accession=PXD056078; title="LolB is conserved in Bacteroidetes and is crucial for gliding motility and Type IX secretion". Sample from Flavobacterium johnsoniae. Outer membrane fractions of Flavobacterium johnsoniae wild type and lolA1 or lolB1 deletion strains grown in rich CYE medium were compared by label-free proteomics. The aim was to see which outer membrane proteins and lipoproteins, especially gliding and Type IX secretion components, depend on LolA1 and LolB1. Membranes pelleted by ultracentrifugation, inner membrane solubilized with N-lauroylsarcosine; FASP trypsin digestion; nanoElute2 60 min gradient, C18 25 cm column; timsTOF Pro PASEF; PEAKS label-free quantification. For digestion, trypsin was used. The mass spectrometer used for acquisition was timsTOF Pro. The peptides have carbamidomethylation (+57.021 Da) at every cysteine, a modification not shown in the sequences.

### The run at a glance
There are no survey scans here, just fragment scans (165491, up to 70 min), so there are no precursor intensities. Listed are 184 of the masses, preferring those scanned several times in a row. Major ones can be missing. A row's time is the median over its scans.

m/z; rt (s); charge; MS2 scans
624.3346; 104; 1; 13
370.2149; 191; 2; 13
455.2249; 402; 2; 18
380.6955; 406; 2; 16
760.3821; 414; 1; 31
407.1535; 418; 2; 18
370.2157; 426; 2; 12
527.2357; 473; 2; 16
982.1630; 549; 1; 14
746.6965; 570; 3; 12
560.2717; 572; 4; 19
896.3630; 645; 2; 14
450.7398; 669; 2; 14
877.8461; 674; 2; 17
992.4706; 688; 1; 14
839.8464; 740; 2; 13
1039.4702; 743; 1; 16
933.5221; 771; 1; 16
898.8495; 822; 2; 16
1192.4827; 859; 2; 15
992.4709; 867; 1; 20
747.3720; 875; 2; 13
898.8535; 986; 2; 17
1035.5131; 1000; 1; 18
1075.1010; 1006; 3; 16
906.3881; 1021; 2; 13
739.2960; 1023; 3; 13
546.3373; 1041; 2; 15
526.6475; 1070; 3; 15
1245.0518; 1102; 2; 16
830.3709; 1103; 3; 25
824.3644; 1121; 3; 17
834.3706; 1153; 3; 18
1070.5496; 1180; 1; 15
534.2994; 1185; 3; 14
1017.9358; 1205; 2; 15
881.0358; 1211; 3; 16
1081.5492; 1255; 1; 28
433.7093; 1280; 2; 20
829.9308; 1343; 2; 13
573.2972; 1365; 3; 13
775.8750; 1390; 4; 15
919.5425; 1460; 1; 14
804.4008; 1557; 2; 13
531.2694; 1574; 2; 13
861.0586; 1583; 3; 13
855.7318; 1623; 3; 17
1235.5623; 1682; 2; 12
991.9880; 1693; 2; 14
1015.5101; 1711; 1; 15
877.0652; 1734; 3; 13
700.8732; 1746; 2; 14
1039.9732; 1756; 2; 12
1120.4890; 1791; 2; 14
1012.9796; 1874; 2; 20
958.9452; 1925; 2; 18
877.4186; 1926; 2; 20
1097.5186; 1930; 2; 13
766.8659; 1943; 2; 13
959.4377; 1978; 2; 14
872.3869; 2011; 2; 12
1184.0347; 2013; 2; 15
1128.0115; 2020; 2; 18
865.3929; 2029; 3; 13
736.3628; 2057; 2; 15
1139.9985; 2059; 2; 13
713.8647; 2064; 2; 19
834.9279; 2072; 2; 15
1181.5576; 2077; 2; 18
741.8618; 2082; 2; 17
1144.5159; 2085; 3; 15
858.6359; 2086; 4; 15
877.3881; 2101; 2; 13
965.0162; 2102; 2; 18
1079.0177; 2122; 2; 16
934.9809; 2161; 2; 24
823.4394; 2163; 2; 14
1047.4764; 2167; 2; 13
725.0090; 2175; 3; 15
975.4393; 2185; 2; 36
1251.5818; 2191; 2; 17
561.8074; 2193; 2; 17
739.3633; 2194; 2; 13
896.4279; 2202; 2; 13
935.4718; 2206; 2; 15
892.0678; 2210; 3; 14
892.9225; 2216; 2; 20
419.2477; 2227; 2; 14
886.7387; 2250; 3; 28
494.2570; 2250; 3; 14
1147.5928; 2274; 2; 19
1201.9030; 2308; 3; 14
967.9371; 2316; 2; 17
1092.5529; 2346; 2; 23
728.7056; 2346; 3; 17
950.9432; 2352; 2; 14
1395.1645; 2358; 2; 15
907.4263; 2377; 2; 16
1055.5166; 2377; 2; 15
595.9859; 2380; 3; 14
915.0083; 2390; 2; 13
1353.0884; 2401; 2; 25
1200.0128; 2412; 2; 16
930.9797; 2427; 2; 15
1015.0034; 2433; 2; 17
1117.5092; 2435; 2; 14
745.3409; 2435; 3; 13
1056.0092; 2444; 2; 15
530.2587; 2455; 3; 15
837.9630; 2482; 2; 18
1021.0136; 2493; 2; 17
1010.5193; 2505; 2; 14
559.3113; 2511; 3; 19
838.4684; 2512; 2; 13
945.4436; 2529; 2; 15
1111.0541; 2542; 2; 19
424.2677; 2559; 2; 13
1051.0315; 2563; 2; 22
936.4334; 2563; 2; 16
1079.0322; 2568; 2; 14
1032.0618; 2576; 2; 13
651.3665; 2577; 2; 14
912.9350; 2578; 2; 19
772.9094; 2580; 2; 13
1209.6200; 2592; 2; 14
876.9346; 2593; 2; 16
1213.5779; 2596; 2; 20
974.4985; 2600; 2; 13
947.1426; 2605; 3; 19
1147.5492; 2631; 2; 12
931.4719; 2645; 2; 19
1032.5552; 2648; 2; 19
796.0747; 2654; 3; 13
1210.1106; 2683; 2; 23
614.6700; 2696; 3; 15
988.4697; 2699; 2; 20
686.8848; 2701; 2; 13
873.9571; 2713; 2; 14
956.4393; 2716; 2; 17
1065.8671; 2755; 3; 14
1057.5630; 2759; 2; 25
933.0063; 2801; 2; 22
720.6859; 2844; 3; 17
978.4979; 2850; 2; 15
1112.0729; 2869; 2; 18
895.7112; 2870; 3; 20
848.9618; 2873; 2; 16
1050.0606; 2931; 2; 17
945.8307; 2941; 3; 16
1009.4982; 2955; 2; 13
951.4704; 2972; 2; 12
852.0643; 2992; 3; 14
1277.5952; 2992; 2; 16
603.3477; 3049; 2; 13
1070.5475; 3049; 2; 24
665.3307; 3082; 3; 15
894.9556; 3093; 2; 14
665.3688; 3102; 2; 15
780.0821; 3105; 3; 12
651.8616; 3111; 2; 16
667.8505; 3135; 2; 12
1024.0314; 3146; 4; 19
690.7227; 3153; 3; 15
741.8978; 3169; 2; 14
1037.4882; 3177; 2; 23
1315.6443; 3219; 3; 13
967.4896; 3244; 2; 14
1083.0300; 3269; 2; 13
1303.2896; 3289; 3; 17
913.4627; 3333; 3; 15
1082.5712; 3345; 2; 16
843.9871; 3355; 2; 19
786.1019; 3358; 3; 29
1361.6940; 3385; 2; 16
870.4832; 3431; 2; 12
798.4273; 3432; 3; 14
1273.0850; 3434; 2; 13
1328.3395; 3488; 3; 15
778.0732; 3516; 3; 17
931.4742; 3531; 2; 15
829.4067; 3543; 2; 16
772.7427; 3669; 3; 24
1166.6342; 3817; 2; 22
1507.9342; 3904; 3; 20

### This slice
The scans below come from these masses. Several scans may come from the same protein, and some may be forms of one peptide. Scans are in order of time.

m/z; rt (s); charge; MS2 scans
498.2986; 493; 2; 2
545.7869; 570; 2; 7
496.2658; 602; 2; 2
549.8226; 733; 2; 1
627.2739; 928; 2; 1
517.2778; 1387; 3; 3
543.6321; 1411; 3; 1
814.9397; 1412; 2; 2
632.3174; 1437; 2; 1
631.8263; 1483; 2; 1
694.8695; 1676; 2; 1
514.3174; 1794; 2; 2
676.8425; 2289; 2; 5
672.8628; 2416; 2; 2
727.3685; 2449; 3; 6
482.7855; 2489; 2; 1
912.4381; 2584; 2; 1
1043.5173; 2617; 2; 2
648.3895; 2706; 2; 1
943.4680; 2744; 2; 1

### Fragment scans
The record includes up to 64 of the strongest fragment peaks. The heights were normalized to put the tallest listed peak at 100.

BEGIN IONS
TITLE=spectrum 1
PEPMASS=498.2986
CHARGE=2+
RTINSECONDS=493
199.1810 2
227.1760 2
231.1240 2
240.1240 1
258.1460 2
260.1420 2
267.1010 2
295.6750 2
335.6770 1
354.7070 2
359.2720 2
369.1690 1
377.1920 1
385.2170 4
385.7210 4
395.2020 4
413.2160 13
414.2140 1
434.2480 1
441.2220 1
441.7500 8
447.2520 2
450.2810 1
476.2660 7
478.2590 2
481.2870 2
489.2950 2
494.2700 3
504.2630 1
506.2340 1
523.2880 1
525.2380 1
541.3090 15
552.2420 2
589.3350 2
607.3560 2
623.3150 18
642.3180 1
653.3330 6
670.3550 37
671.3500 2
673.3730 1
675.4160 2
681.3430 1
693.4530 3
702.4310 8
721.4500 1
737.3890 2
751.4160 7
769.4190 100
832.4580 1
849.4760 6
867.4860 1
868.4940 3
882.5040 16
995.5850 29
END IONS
Fragment annotation: {"413.2160": "y3+ +HEK", "541.3090": "y4+ +K", "670.3550": "y5+ +E", "335.6770": "y5++", "769.4190": "y6+ +V", "385.2170": "y6++", "882.5040": "y7+ +I", "441.7500": "y7++", "227.1760": "b2+ +LI", "849.4760": "b7+", "258.1460": "y2-H2O+", "395.2020": "y3-H2O+", "653.3330": "y5-NH3+", "751.4160": "y6-H2O+", "702.4310": "b6-H2O+", "832.4580": "b7-NH3+", "199.1810": "a2+", "489.2950": "precursor-H2O++", "995.5850": "precursor+", "494.2700": "int. VEKH"}
Possible sequences: {"LIVEKHEK": "confident"}

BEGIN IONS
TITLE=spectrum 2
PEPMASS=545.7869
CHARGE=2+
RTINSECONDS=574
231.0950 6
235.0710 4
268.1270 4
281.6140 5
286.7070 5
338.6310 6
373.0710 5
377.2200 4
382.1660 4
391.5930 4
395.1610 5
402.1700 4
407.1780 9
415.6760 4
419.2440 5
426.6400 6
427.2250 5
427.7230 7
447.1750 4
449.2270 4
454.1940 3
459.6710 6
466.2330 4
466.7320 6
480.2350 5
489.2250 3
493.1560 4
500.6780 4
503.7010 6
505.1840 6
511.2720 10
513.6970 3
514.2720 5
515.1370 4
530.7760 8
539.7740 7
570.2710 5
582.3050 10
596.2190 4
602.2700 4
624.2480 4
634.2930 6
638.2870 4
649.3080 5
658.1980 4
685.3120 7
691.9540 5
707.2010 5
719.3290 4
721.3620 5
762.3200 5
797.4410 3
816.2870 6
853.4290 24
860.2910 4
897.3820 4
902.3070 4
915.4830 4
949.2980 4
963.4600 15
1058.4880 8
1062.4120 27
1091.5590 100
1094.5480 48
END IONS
Fragment annotation: nothing assigned
Possible sequences: unassigned

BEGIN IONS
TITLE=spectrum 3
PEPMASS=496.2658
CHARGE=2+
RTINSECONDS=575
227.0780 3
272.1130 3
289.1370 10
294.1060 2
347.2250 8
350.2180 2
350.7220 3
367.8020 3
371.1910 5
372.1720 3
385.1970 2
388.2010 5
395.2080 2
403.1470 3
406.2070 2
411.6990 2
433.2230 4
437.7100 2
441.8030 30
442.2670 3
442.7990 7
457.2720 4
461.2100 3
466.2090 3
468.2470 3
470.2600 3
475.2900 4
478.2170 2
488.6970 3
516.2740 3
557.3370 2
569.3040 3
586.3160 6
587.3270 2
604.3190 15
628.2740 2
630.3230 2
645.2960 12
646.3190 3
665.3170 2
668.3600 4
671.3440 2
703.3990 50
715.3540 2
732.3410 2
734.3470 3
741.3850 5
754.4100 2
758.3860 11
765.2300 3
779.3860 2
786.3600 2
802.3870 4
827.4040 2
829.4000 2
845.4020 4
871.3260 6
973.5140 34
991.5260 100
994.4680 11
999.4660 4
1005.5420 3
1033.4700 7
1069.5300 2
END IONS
Fragment annotation: {"347.2250": "y3+ +ISK", "475.2900": "y4+ +Q", "604.3190": "y5+ +E", "703.3990": "y6+ +V", "289.1370": "b2+ +CK", "388.2010": "b3+ +V", "645.2960": "b5+ +EQ", "758.3860": "b6+ +I", "845.4020": "b7+ +S", "457.2720": "y4-H2O+", "586.3160": "y5-H2O+", "628.2740": "b5-NH3+", "371.1910": "b6-NH3++", "827.4040": "b7-H2O+", "991.5260": "precursor+", "470.2600": "int. VEQI"}
Possible sequences: {"CKVEQISK": "confident"}

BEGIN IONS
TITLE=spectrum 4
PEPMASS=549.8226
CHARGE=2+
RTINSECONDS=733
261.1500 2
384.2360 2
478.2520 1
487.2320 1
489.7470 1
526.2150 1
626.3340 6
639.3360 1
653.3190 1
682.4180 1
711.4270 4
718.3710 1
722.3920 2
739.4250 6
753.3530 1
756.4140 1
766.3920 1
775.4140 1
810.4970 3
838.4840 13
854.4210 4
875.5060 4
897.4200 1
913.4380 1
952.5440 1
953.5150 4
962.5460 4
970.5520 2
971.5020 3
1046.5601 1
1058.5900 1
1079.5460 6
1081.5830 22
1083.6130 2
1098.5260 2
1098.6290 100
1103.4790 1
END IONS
Fragment annotation: nothing assigned
Possible sequences: no reliable match

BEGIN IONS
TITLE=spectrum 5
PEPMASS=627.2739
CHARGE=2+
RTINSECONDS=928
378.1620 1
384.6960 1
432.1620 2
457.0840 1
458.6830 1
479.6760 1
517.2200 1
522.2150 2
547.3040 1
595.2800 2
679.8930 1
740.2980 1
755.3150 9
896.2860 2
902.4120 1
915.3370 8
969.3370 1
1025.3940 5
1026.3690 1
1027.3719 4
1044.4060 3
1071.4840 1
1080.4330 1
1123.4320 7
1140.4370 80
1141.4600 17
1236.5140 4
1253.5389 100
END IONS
Fragment annotation: {"595.2800": "y4+", "755.3150": "y5+ +C", "378.1620": "y5++", "915.3370": "y6+ +C", "522.2150": "y7++ +Q", "1140.4370": "y8+ +P", "1025.3940": "y7-H2O+", "1026.3690": "y7-NH3+", "1123.4320": "y8-NH3+", "1253.5389": "precursor+"}
Possible sequences: {"LPQCCQYER": "confident"}

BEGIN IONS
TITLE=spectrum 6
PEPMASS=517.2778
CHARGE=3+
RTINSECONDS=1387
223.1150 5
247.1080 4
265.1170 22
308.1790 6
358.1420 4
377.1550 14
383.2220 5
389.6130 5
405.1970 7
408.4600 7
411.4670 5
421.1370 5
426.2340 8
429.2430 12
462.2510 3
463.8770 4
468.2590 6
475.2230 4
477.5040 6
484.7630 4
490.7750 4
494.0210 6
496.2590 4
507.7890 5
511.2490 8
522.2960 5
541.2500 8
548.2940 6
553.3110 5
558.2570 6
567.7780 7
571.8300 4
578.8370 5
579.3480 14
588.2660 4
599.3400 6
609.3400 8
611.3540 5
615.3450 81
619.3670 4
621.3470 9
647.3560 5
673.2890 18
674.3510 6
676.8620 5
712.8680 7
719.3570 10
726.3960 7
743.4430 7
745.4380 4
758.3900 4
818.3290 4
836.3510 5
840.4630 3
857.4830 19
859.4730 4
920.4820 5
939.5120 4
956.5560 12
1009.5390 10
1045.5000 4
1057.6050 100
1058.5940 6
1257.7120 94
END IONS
Fragment annotation: {"615.3450": "y5+", "308.1790": "y5++", "743.4430": "y6+ +K", "857.4830": "y7+ +N", "429.2430": "y7++", "956.5560": "y8+ +V", "1057.6050": "y9+ +T", "578.8370": "y10++ +V", "1257.7120": "y11+ +T", "840.4630": "y7-NH3+", "939.5120": "y8-NH3+", "475.2230": "b4-H2O+", "265.1170": "a2+"}
Possible sequences: {"EYTVTVNKPITER": "confident"}

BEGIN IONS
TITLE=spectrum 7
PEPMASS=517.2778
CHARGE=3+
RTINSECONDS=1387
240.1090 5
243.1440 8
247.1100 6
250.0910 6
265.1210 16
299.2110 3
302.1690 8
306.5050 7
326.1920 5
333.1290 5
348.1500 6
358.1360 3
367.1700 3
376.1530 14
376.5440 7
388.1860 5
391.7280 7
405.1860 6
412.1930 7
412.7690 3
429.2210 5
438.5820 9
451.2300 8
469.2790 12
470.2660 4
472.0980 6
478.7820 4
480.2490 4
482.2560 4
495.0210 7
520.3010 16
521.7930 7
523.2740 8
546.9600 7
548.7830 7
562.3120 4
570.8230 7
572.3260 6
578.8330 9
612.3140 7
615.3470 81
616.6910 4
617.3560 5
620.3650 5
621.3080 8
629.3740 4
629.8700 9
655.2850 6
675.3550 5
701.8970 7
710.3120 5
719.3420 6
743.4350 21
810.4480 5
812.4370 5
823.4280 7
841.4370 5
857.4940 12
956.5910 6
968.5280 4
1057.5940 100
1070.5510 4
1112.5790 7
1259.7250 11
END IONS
The same precursor as scan 6 and at about the same time. Recurring here: scan 6's y5+, y6+, y7+, y9+ and y10++.
Fragment annotation: {"615.3470": "y5+", "743.4350": "y6+ +K", "857.4940": "y7+ +N", "478.7820": "y8++ +V", "1057.5940": "y9+ +T", "578.8330": "y10++ +V", "629.3740": "y11++ +T", "388.1860": "y3-NH3+", "470.2660": "y8-NH3++", "520.3010": "y9-H2O++", "620.3650": "y11-H2O++", "701.8970": "y12-H2O++", "376.1530": "b3-H2O+", "265.1210": "a2+", "243.1440": "int. NK", "302.1690": "int. TVT"}
Possible sequences: {"EYTVTVNKPITER": "confident"}

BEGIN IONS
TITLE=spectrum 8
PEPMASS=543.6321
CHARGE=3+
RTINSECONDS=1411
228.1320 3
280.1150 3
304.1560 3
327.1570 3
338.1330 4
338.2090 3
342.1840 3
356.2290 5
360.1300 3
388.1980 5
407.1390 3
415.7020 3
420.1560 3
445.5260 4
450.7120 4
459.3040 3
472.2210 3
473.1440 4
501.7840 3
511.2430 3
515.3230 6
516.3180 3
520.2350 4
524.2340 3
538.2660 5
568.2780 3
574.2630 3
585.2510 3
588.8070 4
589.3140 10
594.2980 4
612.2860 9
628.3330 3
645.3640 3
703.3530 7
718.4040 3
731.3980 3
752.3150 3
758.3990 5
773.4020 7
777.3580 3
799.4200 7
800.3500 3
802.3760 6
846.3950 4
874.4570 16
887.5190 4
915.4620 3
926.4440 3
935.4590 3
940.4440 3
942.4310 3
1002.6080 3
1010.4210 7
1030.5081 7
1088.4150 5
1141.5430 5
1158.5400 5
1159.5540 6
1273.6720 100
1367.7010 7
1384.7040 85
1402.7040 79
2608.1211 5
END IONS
Fragment annotation: {"515.3230": "y5+", "773.4020": "y7+ +EE", "874.4570": "y8+ +T", "501.7840": "y9++ +K", "588.8070": "y11++ +SS", "1273.6720": "y12+ +P", "1402.7040": "y13+ +E", "758.3990": "y14++ +I", "628.3330": "y12-H2O++", "1384.7040": "y13-H2O+", "338.2090": "b3-H2O+", "1367.7010": "b13-H2O+"}
Possible sequences: {"LIEPSSKTEEASLPK": "confident"}

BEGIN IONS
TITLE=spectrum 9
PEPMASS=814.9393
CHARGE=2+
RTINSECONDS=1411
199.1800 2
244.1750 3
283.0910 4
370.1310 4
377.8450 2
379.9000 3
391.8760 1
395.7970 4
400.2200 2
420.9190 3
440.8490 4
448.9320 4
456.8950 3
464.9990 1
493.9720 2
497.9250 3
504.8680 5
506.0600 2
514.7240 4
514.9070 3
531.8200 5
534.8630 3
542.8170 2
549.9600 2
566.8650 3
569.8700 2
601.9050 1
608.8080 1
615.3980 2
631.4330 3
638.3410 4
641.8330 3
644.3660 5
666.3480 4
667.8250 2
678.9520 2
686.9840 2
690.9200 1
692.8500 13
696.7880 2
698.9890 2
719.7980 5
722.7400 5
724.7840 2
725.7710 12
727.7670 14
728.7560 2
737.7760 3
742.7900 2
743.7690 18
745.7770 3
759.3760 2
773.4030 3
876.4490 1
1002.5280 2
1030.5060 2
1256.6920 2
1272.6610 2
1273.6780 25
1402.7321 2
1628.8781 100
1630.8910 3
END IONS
The same neutral mass as scan 8, at another charge and at about the same time. Recurring here: scan 8's y7+, y12+ and y13+.
Fragment annotation: {"644.3660": "y6+", "773.4030": "y7+ +E", "1002.5280": "y9+ +KT", "1273.6780": "y12+ +PSS", "1402.7321": "y13+ +E", "1272.6610": "b12+", "692.8500": "y13-H2O++", "199.1800": "a2+", "1628.8781": "precursor+"}
Possible sequences: {"LIEPSSKTEEASLPK": "fairly confident"}

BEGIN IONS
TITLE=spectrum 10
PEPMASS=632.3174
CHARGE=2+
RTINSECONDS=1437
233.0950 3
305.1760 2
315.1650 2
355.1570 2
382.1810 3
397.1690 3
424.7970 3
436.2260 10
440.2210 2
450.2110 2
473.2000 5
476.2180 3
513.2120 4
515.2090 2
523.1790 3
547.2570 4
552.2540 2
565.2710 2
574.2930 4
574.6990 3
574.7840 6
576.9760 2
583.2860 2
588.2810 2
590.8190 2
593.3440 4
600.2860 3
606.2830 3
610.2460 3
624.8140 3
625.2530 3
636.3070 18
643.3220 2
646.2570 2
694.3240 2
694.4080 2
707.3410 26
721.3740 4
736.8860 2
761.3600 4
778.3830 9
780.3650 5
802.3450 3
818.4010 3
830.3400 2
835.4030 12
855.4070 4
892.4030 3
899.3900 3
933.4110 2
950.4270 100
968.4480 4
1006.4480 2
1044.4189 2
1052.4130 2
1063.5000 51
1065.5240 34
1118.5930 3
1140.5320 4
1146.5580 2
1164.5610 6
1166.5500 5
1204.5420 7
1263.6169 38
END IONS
Fragment annotation: {"436.2260": "y4+", "565.2710": "y5+ +E", "636.3070": "y6+ +A", "707.3410": "y7+ +A", "778.3830": "y8+ +A", "835.4030": "y9+ +G", "950.4270": "y10+ +N(deam)", "1063.5000": "y11+ +I", "1164.5610": "y12+ +T", "547.2570": "y5-H2O+", "761.3600": "y8-NH3+", "933.4110": "y10-NH3+", "1146.5580": "y12-H2O+"}
Possible sequences: {"VTIN(deam)GAAAEMGTK": "confident"}

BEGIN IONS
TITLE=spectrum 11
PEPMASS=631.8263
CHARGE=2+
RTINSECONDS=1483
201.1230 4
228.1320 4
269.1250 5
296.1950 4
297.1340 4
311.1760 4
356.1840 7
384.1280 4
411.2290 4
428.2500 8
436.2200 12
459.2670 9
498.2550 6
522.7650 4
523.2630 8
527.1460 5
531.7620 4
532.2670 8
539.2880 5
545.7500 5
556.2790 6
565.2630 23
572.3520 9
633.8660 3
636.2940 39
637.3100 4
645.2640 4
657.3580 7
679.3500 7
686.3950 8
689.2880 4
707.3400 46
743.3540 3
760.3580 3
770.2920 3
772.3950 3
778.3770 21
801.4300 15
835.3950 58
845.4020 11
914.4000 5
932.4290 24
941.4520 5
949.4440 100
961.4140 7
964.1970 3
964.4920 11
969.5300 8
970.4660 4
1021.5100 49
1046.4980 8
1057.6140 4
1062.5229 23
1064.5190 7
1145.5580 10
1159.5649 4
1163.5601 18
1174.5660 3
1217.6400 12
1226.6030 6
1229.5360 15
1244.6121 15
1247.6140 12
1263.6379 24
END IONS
Against scan 10, the neutral mass is about 0.98 Da lighter. The peaks in common include that scan's y4+, y5+, y6+, y7+, y8+ and y9+. Moved by the same mass: scan 10's y10+ to 949.4440, y11+ to 1062.5229, y12+ to 1163.5601.
Fragment annotation: {"436.2200": "y4+", "565.2630": "y5+ +E", "636.2940": "y6+ +A", "707.3400": "y7+ +A", "778.3770": "y8+ +A", "835.3950": "y9+ +G", "949.4440": "y10+ +N", "1062.5229": "y11+ +I", "531.7620": "y11++", "1163.5601": "y12+ +T", "201.1230": "b2+ +VT", "428.2500": "b4+ +IN", "760.3580": "y8-H2O+", "932.4290": "y10-NH3+", "522.7650": "y11-H2O++", "1145.5580": "y12-H2O+", "296.1950": "b3-H2O+", "411.2290": "b4-NH3+", "539.2880": "b6-NH3+", "941.4520": "b10-NH3+", "228.1320": "int. IN"}
Possible sequences: {"VTINGAAAEMGTK": "confident"}

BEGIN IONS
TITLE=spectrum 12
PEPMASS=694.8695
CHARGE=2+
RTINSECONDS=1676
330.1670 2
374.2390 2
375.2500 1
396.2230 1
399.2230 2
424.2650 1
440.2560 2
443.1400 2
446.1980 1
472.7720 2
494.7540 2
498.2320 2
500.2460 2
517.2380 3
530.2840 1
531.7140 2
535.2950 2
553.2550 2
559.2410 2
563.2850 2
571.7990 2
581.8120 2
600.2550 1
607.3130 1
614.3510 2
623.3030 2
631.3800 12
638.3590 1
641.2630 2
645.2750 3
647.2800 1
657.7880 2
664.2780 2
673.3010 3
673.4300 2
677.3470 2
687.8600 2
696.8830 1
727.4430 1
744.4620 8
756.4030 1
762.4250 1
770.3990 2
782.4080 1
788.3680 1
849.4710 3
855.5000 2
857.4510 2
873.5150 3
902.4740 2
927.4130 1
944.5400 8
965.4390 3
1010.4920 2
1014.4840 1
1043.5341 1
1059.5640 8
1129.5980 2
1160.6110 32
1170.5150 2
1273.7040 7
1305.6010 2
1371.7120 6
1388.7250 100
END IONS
Fragment annotation: {"374.2390": "y3+ +LNK", "631.3800": "y5+ +KE", "744.4620": "y6+ +I", "873.5150": "y7+ +E", "944.5400": "y8+ +A", "472.7720": "y8++", "1059.5640": "y9+ +D", "530.2840": "y9++", "1160.6110": "y10+ +T", "1273.7040": "y11+ +L", "330.1670": "b3+ +DLT", "645.2750": "b6+ +DAE", "614.3510": "y5-NH3+", "727.4430": "y6-NH3+", "855.5000": "y7-H2O+", "571.7990": "y10-H2O++", "1388.7250": "precursor+"}
Possible sequences: {"DLTDAEIKELNK": "confident"}

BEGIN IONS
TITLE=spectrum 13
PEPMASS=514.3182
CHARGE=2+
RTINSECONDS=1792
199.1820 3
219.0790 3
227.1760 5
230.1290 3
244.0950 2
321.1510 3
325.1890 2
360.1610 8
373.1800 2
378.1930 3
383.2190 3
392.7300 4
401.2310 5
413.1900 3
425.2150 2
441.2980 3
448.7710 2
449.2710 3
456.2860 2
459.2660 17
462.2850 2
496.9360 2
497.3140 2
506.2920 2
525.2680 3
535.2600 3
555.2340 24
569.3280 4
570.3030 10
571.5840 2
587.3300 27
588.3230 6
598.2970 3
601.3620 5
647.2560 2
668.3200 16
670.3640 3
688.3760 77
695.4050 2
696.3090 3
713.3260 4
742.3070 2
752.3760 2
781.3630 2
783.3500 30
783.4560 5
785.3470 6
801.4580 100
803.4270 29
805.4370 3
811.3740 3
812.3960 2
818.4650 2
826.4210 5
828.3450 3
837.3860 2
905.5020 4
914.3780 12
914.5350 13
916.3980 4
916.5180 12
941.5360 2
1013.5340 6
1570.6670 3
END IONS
Fragment annotation: {"459.2660": "y4+", "587.3300": "y5+ +Q", "688.3760": "y6+ +T", "801.4580": "y7+ +L", "401.2310": "y7++", "914.5350": "y8+ +I", "227.1760": "b2+ +II", "570.3030": "y5-NH3+", "670.3640": "y6-H2O+", "783.4560": "y7-H2O+", "448.7710": "y8-H2O++", "199.1820": "a2+"}
Possible sequences: {"IILTQGLNR": "confident"}
Looks chimeric with: LMDIGCYR/2 at m/z 514.24, with b3+ 360.1610, y4+ 555.2340, y5+ 668.3200, y6+ 783.3500

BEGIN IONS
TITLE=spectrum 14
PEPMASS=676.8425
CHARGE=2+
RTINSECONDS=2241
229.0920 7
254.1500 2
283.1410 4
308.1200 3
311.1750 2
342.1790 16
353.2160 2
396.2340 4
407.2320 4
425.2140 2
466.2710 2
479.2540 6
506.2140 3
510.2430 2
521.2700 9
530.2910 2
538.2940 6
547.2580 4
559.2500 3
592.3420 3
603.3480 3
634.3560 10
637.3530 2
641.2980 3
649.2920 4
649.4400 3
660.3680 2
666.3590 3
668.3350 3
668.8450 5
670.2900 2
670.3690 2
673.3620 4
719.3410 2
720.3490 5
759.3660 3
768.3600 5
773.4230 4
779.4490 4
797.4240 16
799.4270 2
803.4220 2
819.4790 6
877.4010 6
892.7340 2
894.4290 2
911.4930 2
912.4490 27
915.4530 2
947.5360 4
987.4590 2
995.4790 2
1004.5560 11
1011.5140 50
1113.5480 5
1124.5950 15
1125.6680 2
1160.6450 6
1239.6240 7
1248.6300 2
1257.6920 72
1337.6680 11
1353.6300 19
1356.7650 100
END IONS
Fragment annotation: {"407.2320": "y3+ +YPK", "521.2700": "y4+ +N", "634.3560": "y5+ +I", "797.4240": "y6+ +Y", "912.4490": "y7+ +D", "1011.5140": "y8+ +V", "1124.5950": "y9+ +I", "229.0920": "b2+ +NN", "342.1790": "b3+ +I", "719.3410": "b6+ +VDY", "894.4290": "y7-H2O+", "668.3350": "precursor-NH3++"}
Possible sequences: {"NNIVDYINYPK": "confident"}

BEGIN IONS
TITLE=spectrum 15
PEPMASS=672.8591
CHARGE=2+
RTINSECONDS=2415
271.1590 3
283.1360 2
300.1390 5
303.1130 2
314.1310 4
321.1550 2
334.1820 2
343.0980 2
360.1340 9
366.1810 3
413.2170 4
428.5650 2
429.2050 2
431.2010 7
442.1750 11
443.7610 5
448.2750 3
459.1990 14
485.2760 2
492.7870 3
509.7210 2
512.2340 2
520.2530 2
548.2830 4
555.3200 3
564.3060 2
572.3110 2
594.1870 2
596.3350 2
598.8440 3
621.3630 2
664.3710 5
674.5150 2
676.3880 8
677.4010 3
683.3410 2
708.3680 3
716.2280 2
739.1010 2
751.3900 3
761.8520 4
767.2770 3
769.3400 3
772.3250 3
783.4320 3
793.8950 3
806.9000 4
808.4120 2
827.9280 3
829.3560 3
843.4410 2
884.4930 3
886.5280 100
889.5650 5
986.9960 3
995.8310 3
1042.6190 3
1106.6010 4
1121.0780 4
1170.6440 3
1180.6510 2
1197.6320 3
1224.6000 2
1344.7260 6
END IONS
Fragment annotation: {"448.2750": "y4+", "676.3880": "y6+ +LD", "886.5280": "y8+ +PI", "443.7610": "y8++", "1042.6190": "y10+ +GV", "303.1130": "b3+ +MGN", "360.1340": "b4+ +G", "459.1990": "b5+ +V", "442.1750": "b5-NH3+", "1344.7260": "precursor+"}
Possible sequences: {"MGNGVPILDTVTK": "fairly confident"}

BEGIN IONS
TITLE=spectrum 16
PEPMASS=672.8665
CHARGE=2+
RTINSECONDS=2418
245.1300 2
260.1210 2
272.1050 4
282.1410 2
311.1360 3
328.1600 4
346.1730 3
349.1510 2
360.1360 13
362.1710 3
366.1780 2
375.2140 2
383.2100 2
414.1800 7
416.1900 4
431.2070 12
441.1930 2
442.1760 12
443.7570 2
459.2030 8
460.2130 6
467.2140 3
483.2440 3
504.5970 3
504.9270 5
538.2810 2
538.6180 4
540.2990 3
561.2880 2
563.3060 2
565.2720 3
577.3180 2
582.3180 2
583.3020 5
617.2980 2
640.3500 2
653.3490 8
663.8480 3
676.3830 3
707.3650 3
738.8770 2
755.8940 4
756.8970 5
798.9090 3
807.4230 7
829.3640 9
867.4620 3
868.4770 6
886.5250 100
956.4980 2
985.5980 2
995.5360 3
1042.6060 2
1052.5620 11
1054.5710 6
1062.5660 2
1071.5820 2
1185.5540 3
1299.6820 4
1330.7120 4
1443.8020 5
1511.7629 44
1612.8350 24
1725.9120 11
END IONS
The same precursor as scan 15 and at about the same time. Recurring here: scan 15's b4+, b5+, y6+, y8+, y8++ and y10+.
Fragment annotation: {"563.3060": "y5+", "676.3830": "y6+ +L", "886.5250": "y8+ +PI", "443.7570": "y8++", "985.5980": "y9+ +V", "1042.6060": "y10+ +G", "360.1360": "b4+", "459.2030": "b5+ +V", "441.1930": "b5-H2O+", "442.1760": "b5-NH3+", "431.2070": "a5+", "663.8480": "precursor-H2O++", "328.1600": "int. GNGV"}
Possible sequences: {"MGNGVPILDTVTK": "fairly confident"}
Looks chimeric with: ASMITPDFVGQTIAVHNGR/3 at m/z 672.01, with y4+ 483.2440, y6+ 653.3490, y9+ 995.5360, y10+ 1052.5620

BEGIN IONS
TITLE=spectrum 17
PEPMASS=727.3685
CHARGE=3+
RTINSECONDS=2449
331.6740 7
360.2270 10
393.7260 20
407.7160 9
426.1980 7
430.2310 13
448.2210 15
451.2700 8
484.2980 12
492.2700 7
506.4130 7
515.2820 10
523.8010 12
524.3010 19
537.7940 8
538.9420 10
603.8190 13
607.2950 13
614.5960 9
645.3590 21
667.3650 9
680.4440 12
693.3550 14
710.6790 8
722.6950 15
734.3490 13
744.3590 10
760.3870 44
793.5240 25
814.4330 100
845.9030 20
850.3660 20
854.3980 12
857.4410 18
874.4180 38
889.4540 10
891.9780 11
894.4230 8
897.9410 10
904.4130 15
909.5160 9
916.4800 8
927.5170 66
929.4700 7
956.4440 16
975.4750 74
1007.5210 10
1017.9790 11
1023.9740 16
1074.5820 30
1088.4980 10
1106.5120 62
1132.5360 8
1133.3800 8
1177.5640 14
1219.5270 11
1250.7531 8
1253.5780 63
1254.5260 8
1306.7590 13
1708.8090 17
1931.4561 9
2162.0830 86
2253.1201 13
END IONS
Fragment annotation: {"360.2270": "y3+ +VNK", "645.3590": "y6+ +GDI", "760.3870": "y7+ +D", "874.4180": "y8+ +N", "975.4750": "y9+ +T", "1106.5120": "y10+ +M", "1253.5780": "y11+ +F", "515.2820": "b5+", "814.4330": "b8+ +EGL", "407.7160": "b8++", "927.5170": "b9+ +I", "1074.5820": "b10+ +F", "537.7940": "b10++", "854.3980": "b16++", "1088.4980": "y10-H2O+", "909.5160": "b9-H2O+"}
Possible sequences: {"LDKASEGLIFMTNDGDIVNK": "confident"}

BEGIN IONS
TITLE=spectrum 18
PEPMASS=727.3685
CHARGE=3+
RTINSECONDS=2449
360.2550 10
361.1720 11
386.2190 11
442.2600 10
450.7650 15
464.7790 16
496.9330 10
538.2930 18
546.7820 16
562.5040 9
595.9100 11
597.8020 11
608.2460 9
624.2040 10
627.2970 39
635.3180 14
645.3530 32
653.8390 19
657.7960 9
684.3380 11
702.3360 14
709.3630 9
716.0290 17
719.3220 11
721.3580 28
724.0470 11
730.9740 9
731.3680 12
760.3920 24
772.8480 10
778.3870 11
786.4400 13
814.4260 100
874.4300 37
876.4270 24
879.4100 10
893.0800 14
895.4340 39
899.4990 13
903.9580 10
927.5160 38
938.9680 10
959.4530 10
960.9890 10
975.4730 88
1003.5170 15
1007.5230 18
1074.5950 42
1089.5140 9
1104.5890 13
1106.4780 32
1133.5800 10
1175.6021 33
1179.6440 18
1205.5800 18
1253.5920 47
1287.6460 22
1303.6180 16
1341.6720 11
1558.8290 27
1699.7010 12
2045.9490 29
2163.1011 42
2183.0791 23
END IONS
Same precursor as scan 17 and at about the same time. The peaks in common include scan 17's b8+, b9+, b10+, y6+, y7+, y8+, y9+ and y11+.
Fragment annotation: {"645.3530": "y6+", "760.3920": "y7+ +D", "874.4300": "y8+ +N", "975.4730": "y9+ +T", "1253.5920": "y11+ +FM", "627.2970": "y11++", "814.4260": "b8+", "927.5160": "b9+ +I", "1074.5950": "b10+ +F", "653.8390": "b12++ +MT", "731.3680": "y13-H2O++", "702.3360": "b13-NH3++", "786.4400": "a8+", "721.3580": "precursor-H2O+++"}
Possible sequences: {"LDKASEGLIFMTNDGDIVNK": "fairly confident"}

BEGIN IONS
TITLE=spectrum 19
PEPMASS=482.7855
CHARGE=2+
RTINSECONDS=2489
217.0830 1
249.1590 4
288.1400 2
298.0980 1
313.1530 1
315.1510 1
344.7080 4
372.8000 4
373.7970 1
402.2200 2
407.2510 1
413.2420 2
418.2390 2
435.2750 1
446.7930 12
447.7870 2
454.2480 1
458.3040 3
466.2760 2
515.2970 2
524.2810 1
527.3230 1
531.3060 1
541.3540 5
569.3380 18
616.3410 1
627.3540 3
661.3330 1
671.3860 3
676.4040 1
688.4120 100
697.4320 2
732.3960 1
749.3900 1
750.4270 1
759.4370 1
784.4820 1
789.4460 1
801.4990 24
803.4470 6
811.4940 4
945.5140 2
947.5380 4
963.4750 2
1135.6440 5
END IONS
Fragment annotation: nothing assigned
Possible sequences: not identified

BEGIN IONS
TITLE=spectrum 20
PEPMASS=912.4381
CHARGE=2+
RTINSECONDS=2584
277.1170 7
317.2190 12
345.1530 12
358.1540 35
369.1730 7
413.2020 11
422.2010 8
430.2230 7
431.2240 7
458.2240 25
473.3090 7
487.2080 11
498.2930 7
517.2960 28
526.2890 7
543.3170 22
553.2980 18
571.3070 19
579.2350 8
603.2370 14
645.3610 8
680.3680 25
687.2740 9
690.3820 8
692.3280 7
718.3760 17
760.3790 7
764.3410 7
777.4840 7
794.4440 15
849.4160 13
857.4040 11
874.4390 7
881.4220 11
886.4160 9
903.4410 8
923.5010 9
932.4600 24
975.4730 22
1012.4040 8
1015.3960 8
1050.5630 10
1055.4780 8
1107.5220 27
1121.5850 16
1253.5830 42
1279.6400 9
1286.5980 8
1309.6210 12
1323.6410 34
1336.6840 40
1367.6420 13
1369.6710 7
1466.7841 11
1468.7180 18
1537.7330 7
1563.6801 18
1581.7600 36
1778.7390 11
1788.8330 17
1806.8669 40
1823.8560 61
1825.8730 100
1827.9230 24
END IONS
Against scan 17, this peptide measures about 356.22 Da lighter. The peaks in common include scan 17's y6+, y7+, y9+ and y11+. Shifted by that mass: scan 17's b9+ to 571.3070 (b6+ here), b10+ to 718.3760 (b7+ here).
Fragment annotation: {"473.3090": "y4+", "645.3610": "y6+ +GD", "760.3790": "y7+ +D", "975.4730": "y9+ +TN", "1253.5830": "y11+ +FM", "458.2240": "b5+", "571.3070": "b6+ +I", "718.3760": "b7+ +F", "849.4160": "b8+ +M", "857.4040": "y8-NH3+", "553.2980": "b6-H2O+", "932.4600": "b9-H2O+", "543.3170": "a6+", "690.3820": "a7+", "903.4410": "precursor-H2O++"}
Possible sequences: {"ASEGLIFMTNDGDIVNK": "fairly confident"}
Looks chimeric with: GWNMGGTAQELYEAGIK/2 at m/z 912.93, with y3+ 317.2190, y5+ 517.2960, b6+ 603.2370, y10+ 1121.5850, y15+ 1581.7600

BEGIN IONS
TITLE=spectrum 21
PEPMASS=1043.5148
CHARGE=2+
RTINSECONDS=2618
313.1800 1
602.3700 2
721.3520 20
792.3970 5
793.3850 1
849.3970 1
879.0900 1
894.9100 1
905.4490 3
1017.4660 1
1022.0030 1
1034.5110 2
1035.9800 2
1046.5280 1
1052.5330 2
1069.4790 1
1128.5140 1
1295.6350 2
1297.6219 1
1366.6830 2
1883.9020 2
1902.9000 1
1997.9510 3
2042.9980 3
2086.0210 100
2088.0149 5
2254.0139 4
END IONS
Fragment annotation: {"721.3520": "y7+", "792.3970": "y8+ +A", "1052.5330": "y10+ +FL", "1295.6350": "y12+ +DQ", "894.9100": "y17++", "1883.9020": "y18-H2O+", "1017.4660": "b10-NH3+", "1034.5110": "precursor-H2O++", "2086.0210": "precursor+"}
Possible sequences: {"IALAGYDSDQFLAPGDAYAK": "fairly confident"}

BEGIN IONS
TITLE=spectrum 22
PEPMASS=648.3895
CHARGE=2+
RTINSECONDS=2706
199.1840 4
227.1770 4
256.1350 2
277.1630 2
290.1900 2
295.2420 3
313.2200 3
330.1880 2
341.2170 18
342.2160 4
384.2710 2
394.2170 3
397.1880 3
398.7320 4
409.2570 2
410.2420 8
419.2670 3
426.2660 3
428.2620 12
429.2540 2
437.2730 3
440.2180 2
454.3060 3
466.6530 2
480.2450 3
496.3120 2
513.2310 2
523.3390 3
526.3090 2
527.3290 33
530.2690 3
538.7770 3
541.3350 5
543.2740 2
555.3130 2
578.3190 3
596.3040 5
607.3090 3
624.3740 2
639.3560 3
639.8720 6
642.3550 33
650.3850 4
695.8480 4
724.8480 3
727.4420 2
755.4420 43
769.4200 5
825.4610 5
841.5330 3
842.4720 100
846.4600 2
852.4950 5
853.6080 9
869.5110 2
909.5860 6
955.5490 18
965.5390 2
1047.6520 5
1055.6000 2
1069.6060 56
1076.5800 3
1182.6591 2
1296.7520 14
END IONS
Fragment annotation: {"428.2620": "y4+", "527.3290": "y5+ +V", "642.3550": "y6+ +D", "755.4420": "y7+ +L", "842.4720": "y8+ +S", "955.5490": "y9+ +I", "1069.6060": "y10+ +N", "227.1770": "b2+ +II", "341.2170": "b3+ +N", "454.3060": "b4+ +I", "541.3350": "b5+ +S", "825.4610": "y8-NH3+", "437.2730": "b4-NH3+", "199.1840": "a2+", "313.2200": "a3+", "639.8720": "precursor-NH3++"}
Possible sequences: {"IINISLDVPVGR": "confident"}

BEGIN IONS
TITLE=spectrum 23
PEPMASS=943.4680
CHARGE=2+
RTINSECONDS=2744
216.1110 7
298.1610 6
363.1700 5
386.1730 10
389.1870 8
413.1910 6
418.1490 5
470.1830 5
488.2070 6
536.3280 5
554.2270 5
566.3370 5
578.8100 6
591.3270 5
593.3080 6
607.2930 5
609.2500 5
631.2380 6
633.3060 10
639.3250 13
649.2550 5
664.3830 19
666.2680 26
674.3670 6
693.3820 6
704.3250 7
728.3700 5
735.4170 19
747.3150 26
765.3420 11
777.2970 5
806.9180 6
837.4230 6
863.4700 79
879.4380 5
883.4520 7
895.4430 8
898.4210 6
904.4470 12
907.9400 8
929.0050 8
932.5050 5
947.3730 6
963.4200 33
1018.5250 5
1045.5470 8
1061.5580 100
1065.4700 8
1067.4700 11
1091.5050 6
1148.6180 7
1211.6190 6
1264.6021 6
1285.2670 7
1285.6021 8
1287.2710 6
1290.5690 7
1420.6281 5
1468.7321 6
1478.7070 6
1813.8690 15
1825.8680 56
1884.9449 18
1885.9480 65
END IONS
Fragment annotation: nothing assigned
Possible sequences: not identified

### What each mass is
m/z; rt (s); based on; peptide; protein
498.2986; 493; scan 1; LIVEKHEK; Pseudouridine synthase (Q8RIU2)
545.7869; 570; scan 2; unlabelled; -
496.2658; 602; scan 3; CKVEQISK; Pseudouridine synthase (Q8RIU2)
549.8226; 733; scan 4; unlabelled; -
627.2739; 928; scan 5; LPQCCQYER; DUF3347 domain-containing protein (A5FFD9)
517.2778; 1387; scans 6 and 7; EYTVTVNKPITER; Pseudouridine synthase (Q8RIU2)
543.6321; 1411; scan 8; LIEPSSKTEEASLPK; Pseudouridine synthase (Q8RIU2)
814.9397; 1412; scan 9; LIEPSSKTEEASLPK; Pseudouridine synthase (Q8RIU2)
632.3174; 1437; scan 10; VTIN(deam)GAAAEMGTK; Pseudouridine synthase (Q8RIU2)
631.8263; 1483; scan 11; VTINGAAAEMGTK; Pseudouridine synthase (Q8RIU2)
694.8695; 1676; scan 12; DLTDAEIKELNK; Pseudouridine synthase (Q8RIU2)
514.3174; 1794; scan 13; IILTQGLNR; Pseudouridine synthase (Q8RIU2)
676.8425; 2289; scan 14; NNIVDYINYPK; Pseudouridine synthase (Q8RIU2)
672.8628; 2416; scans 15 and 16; MGNGVPILDTVTK; Pseudouridine synthase (Q8RIU2)
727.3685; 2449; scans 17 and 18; LDKASEGLIFMTNDGDIVNK; Pseudouridine synthase (Q8RIU2)
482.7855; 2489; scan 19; unlabelled; -
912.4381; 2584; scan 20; ASEGLIFMTNDGDIVNK; Pseudouridine synthase (Q8RIU2)
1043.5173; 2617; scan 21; IALAGYDSDQFLAPGDAYAK; DUF3347 domain-containing protein (A5FFD9)
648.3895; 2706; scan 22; IINISLDVPVGR; Pseudouridine synthase (Q8RIU2)
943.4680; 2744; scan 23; unlabelled; -

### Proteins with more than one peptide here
- Scans 1, 3, 6, 7, 8, 9, 10, 11, 12, 13, 14, 15, 16, 17, 18, 20 and 22: 12 peptides of Pseudouridine synthase (Q8RIU2). These scans cover residues 32-44, 57-64, 86-96, 104-123, 134-146, 151-163, 165-172, 177-185, 206-217 and 220-246 of its 304 residues.
- Scans 5 and 21: 2 peptides of DUF3347 domain-containing protein (Fjoh_3064, A5FFD9). These scans cover residues 84-112 of its 283 residues.